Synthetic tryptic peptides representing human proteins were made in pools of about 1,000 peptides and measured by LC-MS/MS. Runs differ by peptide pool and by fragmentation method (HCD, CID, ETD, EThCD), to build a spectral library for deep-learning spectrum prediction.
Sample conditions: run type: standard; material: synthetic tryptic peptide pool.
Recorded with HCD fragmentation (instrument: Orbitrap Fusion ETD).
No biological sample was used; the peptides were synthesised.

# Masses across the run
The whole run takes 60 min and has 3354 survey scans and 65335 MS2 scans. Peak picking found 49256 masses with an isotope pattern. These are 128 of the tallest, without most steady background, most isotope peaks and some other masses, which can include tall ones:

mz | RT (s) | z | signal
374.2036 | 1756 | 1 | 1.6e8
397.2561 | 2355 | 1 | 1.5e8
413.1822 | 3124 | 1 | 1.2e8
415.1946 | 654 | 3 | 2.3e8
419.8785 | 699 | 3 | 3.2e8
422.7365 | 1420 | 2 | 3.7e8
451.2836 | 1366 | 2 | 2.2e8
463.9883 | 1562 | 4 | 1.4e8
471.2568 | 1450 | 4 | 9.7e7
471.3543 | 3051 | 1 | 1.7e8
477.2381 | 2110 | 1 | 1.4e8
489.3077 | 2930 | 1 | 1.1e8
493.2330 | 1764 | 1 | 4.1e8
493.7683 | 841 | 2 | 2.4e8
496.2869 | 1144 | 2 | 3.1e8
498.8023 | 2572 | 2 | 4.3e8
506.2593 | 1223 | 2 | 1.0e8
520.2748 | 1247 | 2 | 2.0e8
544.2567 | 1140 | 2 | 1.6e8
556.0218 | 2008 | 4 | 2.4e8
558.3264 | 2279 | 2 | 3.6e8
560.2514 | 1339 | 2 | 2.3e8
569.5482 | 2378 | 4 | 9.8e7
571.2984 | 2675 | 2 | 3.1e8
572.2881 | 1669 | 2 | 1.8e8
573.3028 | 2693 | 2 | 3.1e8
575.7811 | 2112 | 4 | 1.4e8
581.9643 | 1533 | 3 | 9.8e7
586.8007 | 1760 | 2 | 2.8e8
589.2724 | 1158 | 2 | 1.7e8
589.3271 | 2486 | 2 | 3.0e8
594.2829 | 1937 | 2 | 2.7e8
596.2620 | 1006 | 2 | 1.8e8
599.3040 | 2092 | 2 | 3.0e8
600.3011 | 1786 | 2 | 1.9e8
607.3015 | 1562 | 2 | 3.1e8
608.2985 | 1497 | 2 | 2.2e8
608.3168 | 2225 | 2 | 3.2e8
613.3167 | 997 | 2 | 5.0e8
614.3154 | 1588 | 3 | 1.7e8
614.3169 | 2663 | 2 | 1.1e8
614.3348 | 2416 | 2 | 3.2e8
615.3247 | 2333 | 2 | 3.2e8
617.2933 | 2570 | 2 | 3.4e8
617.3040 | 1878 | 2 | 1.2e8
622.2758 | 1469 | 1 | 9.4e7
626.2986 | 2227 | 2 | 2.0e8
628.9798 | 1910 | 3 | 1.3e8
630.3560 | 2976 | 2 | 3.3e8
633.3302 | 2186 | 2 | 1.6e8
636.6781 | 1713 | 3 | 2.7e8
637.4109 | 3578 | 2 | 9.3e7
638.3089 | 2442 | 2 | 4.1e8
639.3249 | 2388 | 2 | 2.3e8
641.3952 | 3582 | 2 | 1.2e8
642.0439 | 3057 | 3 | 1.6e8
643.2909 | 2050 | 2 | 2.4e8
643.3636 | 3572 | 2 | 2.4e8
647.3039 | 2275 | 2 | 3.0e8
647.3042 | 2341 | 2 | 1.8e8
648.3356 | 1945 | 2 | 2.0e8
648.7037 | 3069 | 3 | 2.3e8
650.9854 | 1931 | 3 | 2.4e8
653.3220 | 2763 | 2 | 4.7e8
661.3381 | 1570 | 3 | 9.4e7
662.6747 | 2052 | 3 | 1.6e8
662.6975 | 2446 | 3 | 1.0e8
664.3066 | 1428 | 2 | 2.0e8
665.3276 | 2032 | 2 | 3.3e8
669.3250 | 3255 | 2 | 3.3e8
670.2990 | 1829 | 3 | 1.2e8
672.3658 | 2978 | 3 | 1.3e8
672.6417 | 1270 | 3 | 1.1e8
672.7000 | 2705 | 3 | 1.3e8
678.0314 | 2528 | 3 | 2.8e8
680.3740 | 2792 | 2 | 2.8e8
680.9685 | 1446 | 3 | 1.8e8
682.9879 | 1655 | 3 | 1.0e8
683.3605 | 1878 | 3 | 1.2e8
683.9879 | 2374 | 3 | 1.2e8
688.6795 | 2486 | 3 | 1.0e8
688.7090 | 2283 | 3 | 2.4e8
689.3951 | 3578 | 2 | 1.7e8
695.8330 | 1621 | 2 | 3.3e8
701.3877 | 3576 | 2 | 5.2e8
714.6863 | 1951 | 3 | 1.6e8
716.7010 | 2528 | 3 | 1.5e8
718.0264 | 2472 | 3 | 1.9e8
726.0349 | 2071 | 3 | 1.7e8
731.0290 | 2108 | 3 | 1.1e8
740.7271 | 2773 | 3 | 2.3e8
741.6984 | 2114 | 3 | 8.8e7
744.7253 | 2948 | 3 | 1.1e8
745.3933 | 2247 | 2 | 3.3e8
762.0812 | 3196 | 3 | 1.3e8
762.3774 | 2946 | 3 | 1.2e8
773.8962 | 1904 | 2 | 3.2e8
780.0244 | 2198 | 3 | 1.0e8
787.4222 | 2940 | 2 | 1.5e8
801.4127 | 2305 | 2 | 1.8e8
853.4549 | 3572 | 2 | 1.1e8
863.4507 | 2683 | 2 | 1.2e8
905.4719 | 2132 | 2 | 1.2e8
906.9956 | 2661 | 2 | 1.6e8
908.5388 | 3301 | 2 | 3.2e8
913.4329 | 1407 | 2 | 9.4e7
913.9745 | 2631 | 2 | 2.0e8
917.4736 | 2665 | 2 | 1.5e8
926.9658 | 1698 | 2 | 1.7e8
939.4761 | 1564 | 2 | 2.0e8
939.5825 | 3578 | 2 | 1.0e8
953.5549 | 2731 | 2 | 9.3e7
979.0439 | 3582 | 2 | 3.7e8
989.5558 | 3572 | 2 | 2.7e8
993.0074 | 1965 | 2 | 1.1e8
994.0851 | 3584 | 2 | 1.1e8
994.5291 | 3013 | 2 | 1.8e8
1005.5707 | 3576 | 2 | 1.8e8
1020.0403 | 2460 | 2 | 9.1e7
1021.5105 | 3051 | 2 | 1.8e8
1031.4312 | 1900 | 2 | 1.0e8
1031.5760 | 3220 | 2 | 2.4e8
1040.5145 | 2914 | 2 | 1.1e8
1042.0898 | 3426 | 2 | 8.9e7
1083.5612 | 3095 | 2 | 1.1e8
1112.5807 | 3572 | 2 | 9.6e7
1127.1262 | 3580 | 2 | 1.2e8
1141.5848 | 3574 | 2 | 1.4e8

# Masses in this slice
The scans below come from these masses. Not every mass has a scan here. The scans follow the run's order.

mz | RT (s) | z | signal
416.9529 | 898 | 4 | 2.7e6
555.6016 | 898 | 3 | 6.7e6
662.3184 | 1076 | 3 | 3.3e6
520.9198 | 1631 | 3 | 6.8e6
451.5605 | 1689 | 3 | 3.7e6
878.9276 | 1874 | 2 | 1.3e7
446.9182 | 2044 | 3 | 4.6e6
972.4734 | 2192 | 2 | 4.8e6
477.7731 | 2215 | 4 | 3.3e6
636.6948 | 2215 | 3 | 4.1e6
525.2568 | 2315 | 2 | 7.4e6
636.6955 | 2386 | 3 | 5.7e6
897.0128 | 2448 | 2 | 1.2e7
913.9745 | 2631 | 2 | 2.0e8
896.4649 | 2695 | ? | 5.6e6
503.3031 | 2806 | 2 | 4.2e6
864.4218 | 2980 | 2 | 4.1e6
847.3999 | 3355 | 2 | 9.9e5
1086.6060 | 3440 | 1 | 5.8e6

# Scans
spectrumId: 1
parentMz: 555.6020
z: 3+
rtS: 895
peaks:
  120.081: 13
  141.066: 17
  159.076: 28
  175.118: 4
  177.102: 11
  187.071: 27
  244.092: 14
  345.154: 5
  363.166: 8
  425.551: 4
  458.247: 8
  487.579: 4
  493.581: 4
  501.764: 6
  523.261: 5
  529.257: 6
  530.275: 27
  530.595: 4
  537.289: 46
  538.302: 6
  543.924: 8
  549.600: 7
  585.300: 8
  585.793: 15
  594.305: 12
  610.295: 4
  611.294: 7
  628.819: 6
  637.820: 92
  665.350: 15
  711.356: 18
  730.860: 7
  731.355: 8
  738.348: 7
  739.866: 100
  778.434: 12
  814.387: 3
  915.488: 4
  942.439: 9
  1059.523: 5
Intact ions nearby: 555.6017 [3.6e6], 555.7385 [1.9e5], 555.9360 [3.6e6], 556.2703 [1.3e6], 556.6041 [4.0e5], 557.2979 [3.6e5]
First choice: GEGFSQGSHLQPHQR (almost certain)
Ions assigned: {"y13^2+": 739.87, "y11^2+": 637.82, "y4": 537.29, "a2": 159.08, "b2": 187.07, "y9^2+": 530.28, "y12^2+": 711.36, "y5": 665.35, "y10-NH3^2+": 585.79, "b3": 244.09, "imm. F": 120.08, "y10^2+": 594.31, "y6": 778.43, "y13-NH3^2+": 731.36, "y10-H2O^2+": 585.30, "int FSQ": 363.17, "y7^2+": 458.25, "prec-H2O^3+": 549.60, "y13-H2O^2+": 730.86, "y8^2+": 501.76, "y11-H2O^2+": 628.82, "int FSQ-H2O": 345.15, "y7": 915.49, "y1": 175.12, "y13^3+": 493.58}

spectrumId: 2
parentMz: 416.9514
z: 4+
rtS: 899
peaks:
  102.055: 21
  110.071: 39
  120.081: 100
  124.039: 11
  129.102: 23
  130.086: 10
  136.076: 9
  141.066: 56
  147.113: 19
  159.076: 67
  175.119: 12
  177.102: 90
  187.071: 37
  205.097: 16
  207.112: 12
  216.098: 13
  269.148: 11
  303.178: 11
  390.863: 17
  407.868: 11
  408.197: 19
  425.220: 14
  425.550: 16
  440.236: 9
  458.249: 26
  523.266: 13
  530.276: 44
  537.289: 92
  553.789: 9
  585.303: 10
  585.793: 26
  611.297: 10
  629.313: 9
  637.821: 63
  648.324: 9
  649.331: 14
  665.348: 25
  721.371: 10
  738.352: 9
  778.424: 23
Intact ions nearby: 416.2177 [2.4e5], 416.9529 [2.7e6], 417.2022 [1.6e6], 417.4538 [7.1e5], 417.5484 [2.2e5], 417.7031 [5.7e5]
The same neutral mass as scan 1, at another charge and at about the same time. Shared peaks include scan 1's b2, y1, y4, y5, y6, y7^2+, y9^2+ and y11^2+.
First choice: GEGFSQGSHLQPHQR (almost certain)
Ions assigned: {"imm. F": 120.08, "y4": 537.29, "int GF-CO": 177.10, "a2": 159.08, "y11^2+": 637.82, "y9^2+": 530.28, "imm. H": 110.07, "b2": 187.07, "y7^2+": 458.25, "y10-NH3^2+": 585.79, "y5": 665.35, "y6": 778.42, "imm. E": 102.06, "int GF": 205.10, "y11^3+": 425.55, "a3": 216.10, "y1": 175.12, "y4^2+": 269.15, "y2": 303.18, "y10-H2O^2+": 585.30, "y11-NH3^2+": 629.31, "y3": 440.24, "y5-NH3": 648.32}

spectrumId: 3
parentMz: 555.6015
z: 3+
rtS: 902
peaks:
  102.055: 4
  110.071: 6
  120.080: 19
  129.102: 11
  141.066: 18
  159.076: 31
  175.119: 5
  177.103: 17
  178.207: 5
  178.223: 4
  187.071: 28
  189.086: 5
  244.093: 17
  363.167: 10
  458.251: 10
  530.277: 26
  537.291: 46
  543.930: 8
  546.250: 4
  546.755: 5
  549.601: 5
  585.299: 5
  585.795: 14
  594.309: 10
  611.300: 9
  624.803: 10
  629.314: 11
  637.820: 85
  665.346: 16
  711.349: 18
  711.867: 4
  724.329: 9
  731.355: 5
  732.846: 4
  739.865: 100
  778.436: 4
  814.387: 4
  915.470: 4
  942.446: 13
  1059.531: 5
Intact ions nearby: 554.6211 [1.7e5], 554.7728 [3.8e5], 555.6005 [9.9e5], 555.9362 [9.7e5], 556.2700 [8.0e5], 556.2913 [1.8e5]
Same precursor as scan 1 and at about the same time. Shared peaks include scan 1's y5, y6, y7^2+, y9^2+, y10^2+, y11^2+, y12^2+ and y13^2+.
First choice: GEGFSQGSHLQPHQR (almost certain)
Ions assigned: {"y13^2+": 739.87, "y11^2+": 637.82, "y4": 537.29, "a2": 159.08, "b2": 187.07, "y9^2+": 530.28, "imm. F": 120.08, "y12^2+": 711.35, "b3": 244.09, "y5": 665.35, "y10-NH3^2+": 585.80, "y11-NH3^2+": 629.31, "y10^2+": 594.31, "int FSQ": 363.17, "y7^2+": 458.25, "imm. H": 110.07, "y13-NH3^2+": 731.36, "y10-H2O^2+": 585.30, "y1": 175.12, "y9": 1059.53, "prec-H2O^3+": 549.60, "y6": 778.44, "imm. E": 102.06}

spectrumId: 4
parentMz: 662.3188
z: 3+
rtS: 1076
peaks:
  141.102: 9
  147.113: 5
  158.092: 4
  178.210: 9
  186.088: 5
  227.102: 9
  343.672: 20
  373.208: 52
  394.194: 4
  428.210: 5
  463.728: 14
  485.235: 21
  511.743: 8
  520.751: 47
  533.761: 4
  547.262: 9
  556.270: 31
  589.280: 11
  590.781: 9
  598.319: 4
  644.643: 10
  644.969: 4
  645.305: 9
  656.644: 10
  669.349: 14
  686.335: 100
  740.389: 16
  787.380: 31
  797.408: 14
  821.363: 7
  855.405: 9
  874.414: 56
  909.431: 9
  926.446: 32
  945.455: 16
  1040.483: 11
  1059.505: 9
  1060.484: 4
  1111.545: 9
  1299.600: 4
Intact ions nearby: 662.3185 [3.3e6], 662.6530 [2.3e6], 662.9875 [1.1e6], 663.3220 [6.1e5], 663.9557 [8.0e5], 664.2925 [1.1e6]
First choice: APARLC(cam)AGENASTPSEPEK (almost certain)
Ions assigned: {"y6": 686.34, "y8": 874.41, "y3": 373.21, "b10^2+": 520.75, "b9": 926.45, "b11^2+": 556.27, "y7": 787.38, "y6^2+": 343.67, "b7": 740.39, "y9": 945.46, "b9^2+": 463.73, "b8": 797.41, "b6": 669.35, "y5": 589.28, "b10": 1040.48, "prec-NH3^3+": 656.64, "y10": 1059.51, "a2": 141.10, "b12-H2O^2+": 590.78, "b11-H2O^2+": 547.26, "b11": 1111.55, "int EP": 227.10, "b9-NH3": 909.43, "b17^2+": 855.41, "b10-H2O^2+": 511.74, "y1": 147.11, "int NA": 186.09, "y7^2+": 394.19, "int PARLC(cam)": 598.32, "b13": 1299.60, "int NA-CO": 158.09}

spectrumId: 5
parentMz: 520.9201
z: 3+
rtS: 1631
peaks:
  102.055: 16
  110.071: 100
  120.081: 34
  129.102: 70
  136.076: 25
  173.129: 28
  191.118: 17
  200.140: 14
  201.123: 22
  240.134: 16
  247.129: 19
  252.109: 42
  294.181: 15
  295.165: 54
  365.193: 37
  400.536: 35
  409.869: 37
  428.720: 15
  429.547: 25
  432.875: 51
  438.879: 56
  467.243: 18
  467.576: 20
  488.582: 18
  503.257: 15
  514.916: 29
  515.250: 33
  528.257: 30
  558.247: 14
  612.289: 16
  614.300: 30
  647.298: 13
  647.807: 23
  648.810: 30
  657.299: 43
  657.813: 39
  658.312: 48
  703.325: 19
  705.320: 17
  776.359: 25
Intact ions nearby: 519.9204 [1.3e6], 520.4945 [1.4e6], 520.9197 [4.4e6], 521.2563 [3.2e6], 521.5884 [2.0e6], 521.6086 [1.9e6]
First choice: HNIYEKAFSHSLD (almost certain)
Ions assigned: {"imm. H": 110.07, "b11^2+ M+1": 658.31, "b5": 657.30, "b2": 252.11, "b11^2+": 657.81, "b3": 365.19, "imm. F": 120.08, "prec-NH3^3+": 515.25, "b4": 528.26, "b10^2+": 614.30, "b11-H2O^2+": 648.81, "prec-H2O^3+": 514.92, "int SL-CO": 173.13, "imm. Y": 136.08, "y7": 776.36, "int SL": 201.12, "y2": 247.13, "y6": 705.32, "imm. E": 102.06, "b7^2+": 428.72, "int KA": 200.14, "y5": 558.25}

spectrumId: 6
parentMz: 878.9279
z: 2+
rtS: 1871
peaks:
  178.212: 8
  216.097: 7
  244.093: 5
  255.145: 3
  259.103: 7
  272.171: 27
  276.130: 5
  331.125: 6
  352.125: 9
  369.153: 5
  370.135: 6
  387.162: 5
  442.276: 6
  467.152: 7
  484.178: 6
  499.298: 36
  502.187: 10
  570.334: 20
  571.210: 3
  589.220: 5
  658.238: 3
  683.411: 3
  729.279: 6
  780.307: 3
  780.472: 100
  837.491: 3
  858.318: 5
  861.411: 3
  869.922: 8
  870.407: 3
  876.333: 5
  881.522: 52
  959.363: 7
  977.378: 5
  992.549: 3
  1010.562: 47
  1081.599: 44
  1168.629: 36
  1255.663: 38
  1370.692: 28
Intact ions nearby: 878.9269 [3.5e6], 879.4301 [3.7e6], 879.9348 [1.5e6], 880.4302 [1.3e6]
First choice: GGGSQDSSAETPLAGGLPR (almost certain)
Ions assigned: {"y8": 780.47, "y9": 881.52, "y10": 1010.56, "y11": 1081.60, "y13": 1255.66, "y12": 1168.63, "y5": 499.30, "y14": 1370.69, "y2": 272.17, "y6": 570.33, "b6": 502.19, "prec-H2O^2+": 869.92, "int SQ": 216.10, "b4": 259.10, "b11-H2O": 959.36, "y4": 442.28, "b6-H2O": 484.18, "b5-NH3": 370.14, "int SQD": 331.13, "b9-H2O": 729.28, "b10-H2O": 858.32, "b10": 876.33, "b11": 977.38, "b5-H2O": 369.15, "b5": 387.16, "int QD": 244.09, "b7": 589.22, "b7-H2O": 571.21, "y2-NH3": 255.15, "prec-NH3^2+": 870.41, "b8-H2O": 658.24, "y10-H2O": 992.55}

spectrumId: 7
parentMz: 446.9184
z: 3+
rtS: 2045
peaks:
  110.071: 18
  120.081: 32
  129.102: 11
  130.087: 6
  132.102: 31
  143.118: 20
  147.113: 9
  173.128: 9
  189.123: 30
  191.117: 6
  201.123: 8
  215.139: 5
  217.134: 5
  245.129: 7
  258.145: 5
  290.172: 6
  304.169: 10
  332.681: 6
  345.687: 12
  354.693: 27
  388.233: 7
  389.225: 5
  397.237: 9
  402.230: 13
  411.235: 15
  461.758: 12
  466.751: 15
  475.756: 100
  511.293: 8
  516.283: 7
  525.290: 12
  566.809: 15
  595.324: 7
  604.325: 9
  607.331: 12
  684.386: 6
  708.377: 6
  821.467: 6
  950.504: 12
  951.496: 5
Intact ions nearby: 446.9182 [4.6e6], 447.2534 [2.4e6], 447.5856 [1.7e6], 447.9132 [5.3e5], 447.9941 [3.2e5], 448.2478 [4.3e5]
First choice: ARELHTLEVTGL (almost certain)
Ions assigned: {"b8^2+": 475.76, "y1": 132.10, "y2": 189.12, "b6^2+": 354.69, "imm. H": 110.07, "b7^2+": 411.24, "b10-H2O^2+": 566.81, "b8-H2O^2+": 466.75, "b7-H2O^2+": 402.23, "b5": 607.33, "b6-H2O^2+": 345.69, "b8": 950.50, "b9^2+": 525.29, "b5^2+": 304.17, "b11^2+": 604.33, "int VT-CO": 173.13, "int VT": 201.12, "b9-H2O^2+": 516.28, "b11-H2O^2+": 595.32, "b7": 821.47, "b6": 708.38, "y3": 290.17, "b8 M+1": 951.50, "int VTG": 258.15, "int TL": 215.14}

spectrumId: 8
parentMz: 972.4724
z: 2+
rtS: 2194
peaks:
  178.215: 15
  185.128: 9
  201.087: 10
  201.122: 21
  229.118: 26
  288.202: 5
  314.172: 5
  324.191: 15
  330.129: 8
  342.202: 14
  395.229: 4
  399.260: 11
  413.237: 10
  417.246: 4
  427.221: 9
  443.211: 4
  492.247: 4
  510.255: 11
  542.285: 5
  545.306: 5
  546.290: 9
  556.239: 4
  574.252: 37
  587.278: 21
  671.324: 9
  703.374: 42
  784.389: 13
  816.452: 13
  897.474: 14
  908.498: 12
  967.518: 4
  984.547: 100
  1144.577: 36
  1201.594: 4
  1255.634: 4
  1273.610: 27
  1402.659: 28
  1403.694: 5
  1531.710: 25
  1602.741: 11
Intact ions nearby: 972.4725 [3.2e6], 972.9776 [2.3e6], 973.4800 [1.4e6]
First choice: EVLAEEEC(cam)PALGTQERL (almost certain)
Ions assigned: {"y9": 984.55, "y6": 703.37, "y10": 1144.58, "y12": 1402.66, "y11": 1273.61, "b2": 229.12, "y13": 1531.71, "a2": 201.12, "b3-H2O": 324.19, "b3": 342.20, "y7": 816.45, "y14": 1602.74, "b4": 413.24, "int AE": 201.09, "int LA": 185.13, "b6": 671.32, "int AEE": 330.13, "y2": 288.20, "b5": 542.29, "int LAE": 314.17, "y4": 545.31, "b4-H2O": 395.23, "y9-NH3": 967.52, "int LAEE": 443.21, "y3": 417.25}

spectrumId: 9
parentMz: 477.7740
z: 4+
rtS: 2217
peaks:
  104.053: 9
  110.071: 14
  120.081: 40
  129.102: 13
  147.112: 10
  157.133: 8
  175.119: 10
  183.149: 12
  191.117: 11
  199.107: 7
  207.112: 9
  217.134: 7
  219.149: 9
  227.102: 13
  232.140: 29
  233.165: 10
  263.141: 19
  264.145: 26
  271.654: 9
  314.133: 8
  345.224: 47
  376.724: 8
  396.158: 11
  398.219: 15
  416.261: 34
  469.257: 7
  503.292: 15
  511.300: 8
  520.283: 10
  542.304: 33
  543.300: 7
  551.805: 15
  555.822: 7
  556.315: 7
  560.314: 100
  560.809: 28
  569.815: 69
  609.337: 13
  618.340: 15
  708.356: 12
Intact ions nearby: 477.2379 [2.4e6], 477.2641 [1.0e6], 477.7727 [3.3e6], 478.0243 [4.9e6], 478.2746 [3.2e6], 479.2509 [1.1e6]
First choice: IFHLKVPESSPIGSAIGR (almost certain)
Ions assigned: {"y6": 560.31, "b10^2+": 569.82, "y3": 345.22, "imm. F": 120.08, "y4": 416.26, "y6-H2O": 542.30, "y2": 232.14, "b10-H2O^2+": 560.81, "b3": 398.22, "y5": 503.29, "b11^2+": 618.34, "imm. H": 110.07, "int PE": 227.10, "b11-H2O^2+": 609.34, "y1": 175.12, "a2": 233.17, "y6-H2O^2+": 271.65, "b4": 511.30, "int PES": 314.13, "y8-H2O^2+": 376.72, "int PE-CO": 199.11, "y6-H2O M+1": 543.30}

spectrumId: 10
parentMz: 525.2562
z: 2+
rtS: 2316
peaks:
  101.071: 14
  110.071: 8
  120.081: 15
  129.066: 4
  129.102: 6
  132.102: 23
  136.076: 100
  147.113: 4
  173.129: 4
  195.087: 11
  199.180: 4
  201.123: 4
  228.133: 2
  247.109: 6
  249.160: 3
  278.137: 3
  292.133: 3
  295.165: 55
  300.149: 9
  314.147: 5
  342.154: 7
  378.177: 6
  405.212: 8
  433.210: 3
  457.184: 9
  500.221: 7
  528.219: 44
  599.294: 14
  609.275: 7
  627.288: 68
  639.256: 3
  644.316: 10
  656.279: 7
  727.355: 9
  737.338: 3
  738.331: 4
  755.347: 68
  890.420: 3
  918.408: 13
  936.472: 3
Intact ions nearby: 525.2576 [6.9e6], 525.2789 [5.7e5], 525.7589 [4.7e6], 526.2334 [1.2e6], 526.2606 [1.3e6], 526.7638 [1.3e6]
First choice: GHFDAVQYL (almost certain)
Ions assigned: {"imm. Y": 136.08, "b7": 755.35, "b6": 627.29, "y2": 295.17, "b5": 528.22, "y1": 132.10, "imm. F": 120.08, "imm. Q": 101.07, "a6": 599.29, "b8": 918.41, "b2": 195.09, "b4": 457.18, "a7": 727.36, "y3-H2O": 405.21, "imm. H": 110.07, "b3": 342.15, "a5": 500.22, "b6-H2O": 609.28, "b7^2+": 378.18, "b6^2+": 314.15, "a8": 890.42, "int FDAV": 433.21, "b7-H2O": 737.34, "int QY": 292.13, "int VQ": 228.13}

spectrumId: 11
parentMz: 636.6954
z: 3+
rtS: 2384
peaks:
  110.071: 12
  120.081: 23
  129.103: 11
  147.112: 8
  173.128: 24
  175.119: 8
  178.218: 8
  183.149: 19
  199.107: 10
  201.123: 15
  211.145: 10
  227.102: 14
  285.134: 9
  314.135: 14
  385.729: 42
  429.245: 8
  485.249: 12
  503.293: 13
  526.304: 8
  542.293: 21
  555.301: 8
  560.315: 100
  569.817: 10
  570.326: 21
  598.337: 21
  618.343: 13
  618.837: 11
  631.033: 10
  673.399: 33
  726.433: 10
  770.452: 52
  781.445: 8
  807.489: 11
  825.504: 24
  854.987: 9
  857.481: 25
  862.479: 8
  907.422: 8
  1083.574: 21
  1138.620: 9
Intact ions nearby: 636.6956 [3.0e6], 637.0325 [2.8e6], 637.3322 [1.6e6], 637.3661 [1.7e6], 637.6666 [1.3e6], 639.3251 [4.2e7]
Same neutral mass as scan 9, in a different charge state, but 3 min later. The peaks in common include that scan's b10^2+, b11^2+, y1, y5 and y6.
First choice: IFHLKVPESSPIGSAIGR (highly likely)
Ions assigned: {"y6": 560.32, "y8": 770.45, "y8^2+": 385.73, "y7": 673.40, "y9": 857.48, "imm. F": 120.08, "int PI-CO": 183.15, "int PE": 227.10, "int PES": 314.14, "y5": 503.29, "b11^2+": 618.34, "imm. H": 110.07, "b11^2+ M+1": 618.84, "b10^2+": 569.82, "int PI": 211.15, "int PE-CO": 199.11, "b10": 1138.62, "int FH": 285.13, "y9^2+": 429.25, "b9^2+": 526.30, "y1": 175.12}

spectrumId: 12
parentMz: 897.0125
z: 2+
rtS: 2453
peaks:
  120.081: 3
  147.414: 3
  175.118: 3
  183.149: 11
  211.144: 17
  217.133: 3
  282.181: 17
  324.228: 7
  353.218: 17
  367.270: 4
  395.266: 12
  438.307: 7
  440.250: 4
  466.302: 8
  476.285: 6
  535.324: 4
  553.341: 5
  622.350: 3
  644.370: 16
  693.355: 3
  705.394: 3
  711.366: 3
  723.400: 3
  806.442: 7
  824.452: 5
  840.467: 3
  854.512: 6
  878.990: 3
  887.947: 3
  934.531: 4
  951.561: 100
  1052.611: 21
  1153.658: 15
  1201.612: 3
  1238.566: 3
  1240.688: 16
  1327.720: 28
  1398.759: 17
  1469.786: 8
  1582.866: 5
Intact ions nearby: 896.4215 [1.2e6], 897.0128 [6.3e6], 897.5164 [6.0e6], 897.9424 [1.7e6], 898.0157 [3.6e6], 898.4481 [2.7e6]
First choice: LPLAASSTTPPLPSSVVR (almost certain)
Ions assigned: {"y9": 951.56, "y13": 1327.72, "y10": 1052.61, "int PLAA": 353.22, "int PLA": 282.18, "b2": 211.14, "y14": 1398.76, "y12": 1240.69, "y6": 644.37, "y11": 1153.66, "b4": 395.27, "a2": 183.15, "y15": 1469.79, "b5": 466.30, "b3": 324.23, "a5": 438.31, "y8": 854.51, "y9^2+": 476.29, "b9-H2O": 824.45, "y16": 1582.87, "a4": 367.27, "int PLAAS": 440.25, "y9-NH3": 934.53, "b6-H2O": 535.32, "b8-H2O": 723.40, "y1": 175.12, "y17^2+": 840.47, "b7-H2O": 622.35}

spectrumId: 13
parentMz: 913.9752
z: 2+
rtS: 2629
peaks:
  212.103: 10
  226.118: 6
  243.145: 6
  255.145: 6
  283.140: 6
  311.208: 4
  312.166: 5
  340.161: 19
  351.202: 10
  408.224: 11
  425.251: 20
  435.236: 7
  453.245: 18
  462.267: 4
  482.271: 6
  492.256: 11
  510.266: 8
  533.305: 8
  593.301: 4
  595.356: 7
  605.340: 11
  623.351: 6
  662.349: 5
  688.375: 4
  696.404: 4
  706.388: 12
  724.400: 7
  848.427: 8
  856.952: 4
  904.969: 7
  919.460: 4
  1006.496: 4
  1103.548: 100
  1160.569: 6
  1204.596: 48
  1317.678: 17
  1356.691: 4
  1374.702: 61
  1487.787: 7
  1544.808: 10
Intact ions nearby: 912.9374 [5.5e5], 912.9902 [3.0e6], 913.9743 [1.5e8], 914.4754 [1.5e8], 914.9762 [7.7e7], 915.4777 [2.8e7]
First choice: GGPAGLGLTPSAWEASSLR (almost certain)
Ions assigned: {"y10": 1103.55, "y13": 1374.70, "y11": 1204.60, "a6": 425.25, "b5": 340.16, "b6": 453.25, "y12": 1317.68, "b9-H2O": 706.39, "b8-H2O": 605.34, "b7-H2O": 492.26, "b3": 212.10, "y15": 1544.81, "y5": 533.31, "b7": 510.27, "y7": 848.43, "a8": 595.36, "y14": 1487.79, "b6-H2O": 435.24, "b9": 724.40, "prec-H2O^2+": 904.97, "b8": 623.35, "b4": 283.14, "int GPA": 226.12, "a4": 255.15, "a7": 482.27, "y6": 662.35, "a5": 312.17, "y17^2+": 856.95, "y9": 1006.50, "y8": 919.46, "a9": 696.40, "y4": 462.27, "y13-H2O": 1356.69}

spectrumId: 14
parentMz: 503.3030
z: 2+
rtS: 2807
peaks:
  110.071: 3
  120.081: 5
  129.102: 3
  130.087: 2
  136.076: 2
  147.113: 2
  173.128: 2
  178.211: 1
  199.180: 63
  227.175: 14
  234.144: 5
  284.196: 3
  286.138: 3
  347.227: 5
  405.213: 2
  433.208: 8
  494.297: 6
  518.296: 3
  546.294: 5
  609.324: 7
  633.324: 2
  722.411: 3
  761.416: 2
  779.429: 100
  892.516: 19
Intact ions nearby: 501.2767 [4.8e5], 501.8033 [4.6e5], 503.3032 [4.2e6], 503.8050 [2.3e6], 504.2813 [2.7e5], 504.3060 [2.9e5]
First choice: IIGIDFLSK (almost certain)
Ions assigned: {"y7": 779.43, "a2": 199.18, "y8": 892.52, "b2": 227.18, "int GIDF": 433.21, "y5": 609.32, "y4": 494.30, "imm. F": 120.08, "y2": 234.14, "y3": 347.23, "int GID": 286.14, "y6": 722.41, "b3": 284.20, "y1-H2O": 129.10, "y1": 147.11, "y7-H2O": 761.42, "y1-NH3": 130.09}

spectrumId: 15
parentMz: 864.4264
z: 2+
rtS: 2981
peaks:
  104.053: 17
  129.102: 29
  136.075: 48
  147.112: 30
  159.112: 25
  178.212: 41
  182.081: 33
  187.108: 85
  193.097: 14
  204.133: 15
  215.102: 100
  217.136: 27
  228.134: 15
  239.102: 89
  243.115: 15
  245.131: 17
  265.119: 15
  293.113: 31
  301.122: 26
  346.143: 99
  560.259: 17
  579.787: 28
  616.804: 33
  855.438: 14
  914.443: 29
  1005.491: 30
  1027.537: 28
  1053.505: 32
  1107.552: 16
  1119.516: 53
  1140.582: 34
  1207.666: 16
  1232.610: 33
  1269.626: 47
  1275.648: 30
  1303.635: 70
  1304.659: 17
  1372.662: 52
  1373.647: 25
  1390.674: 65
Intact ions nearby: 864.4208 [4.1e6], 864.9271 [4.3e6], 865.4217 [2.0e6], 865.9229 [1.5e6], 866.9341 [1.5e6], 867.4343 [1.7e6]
First choice: DVMLENFRNLASVGY (almost certain)
Ions assigned: {"b2": 215.10, "b3": 346.14, "y2": 239.10, "a2": 187.11, "b11": 1303.64, "b12": 1390.67, "b9": 1119.52, "b12-H2O": 1372.66, "imm. Y": 136.08, "y11": 1269.63, "y10": 1140.58, "b10^2+": 616.80, "b10": 1232.61, "y1": 182.08, "b8": 1005.49, "a11": 1275.65, "int ML-CO": 217.14, "b12-NH3": 1373.65, "imm. M": 104.05, "b9^2+": 560.26, "b11 M+1": 1304.66, "int ML": 245.13, "int NL": 228.13}

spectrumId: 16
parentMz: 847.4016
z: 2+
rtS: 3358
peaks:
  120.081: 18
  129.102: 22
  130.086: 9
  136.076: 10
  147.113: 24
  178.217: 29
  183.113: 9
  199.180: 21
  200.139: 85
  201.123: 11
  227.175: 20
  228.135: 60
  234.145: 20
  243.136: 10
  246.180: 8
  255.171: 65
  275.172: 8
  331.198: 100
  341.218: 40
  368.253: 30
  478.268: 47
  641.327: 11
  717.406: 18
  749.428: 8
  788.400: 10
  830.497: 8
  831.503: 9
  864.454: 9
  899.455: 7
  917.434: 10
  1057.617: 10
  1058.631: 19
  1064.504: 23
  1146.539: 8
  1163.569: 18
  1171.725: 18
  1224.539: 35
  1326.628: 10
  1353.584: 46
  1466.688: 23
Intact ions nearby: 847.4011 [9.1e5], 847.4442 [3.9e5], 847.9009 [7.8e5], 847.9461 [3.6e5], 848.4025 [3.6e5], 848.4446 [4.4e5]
First choice: NLLEC(cam)FEFYFPSK (almost certain)
Ions assigned: {"y3": 331.20, "a2": 200.14, "b2": 228.14, "y4": 478.27, "y10": 1353.58, "b3": 341.22, "y9": 1224.54, "y1": 147.11, "y11": 1466.69, "y8": 1064.50, "y1-H2O": 129.10, "int LL-CO": 199.18, "y2": 234.15, "int LL": 227.18, "imm. F": 120.08, "y5": 641.33, "y7": 917.43, "int LE": 243.14, "imm. Y": 136.08, "y6": 788.40, "y1-NH3": 130.09}

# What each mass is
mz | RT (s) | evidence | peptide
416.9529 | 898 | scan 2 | GEGFSQGSHLQPHQR
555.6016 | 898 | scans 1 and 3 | GEGFSQGSHLQPHQR
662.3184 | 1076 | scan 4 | APARLC(cam)AGENASTPSEPEK
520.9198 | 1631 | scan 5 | HNIYEKAFSHSLD
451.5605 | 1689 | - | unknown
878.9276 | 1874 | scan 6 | GGGSQDSSAETPLAGGLPR
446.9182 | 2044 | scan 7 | ARELHTLEVTGL
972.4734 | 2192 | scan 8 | EVLAEEEC(cam)PALGTQERL
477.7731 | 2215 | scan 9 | IFHLKVPESSPIGSAIGR
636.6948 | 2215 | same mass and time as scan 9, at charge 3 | IFHLKVPESSPIGSAIGR
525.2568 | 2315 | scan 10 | GHFDAVQYL
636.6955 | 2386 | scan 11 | IFHLKVPESSPIGSAIGR
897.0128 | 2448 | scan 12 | LPLAASSTTPPLPSSVVR
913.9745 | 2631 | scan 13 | GGPAGLGLTPSAWEASSLR
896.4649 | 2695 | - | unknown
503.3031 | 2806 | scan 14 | IIGIDFLSK
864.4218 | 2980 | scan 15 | DVMLENFRNLASVGY
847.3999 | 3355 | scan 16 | NLLEC(cam)FEFYFPSK
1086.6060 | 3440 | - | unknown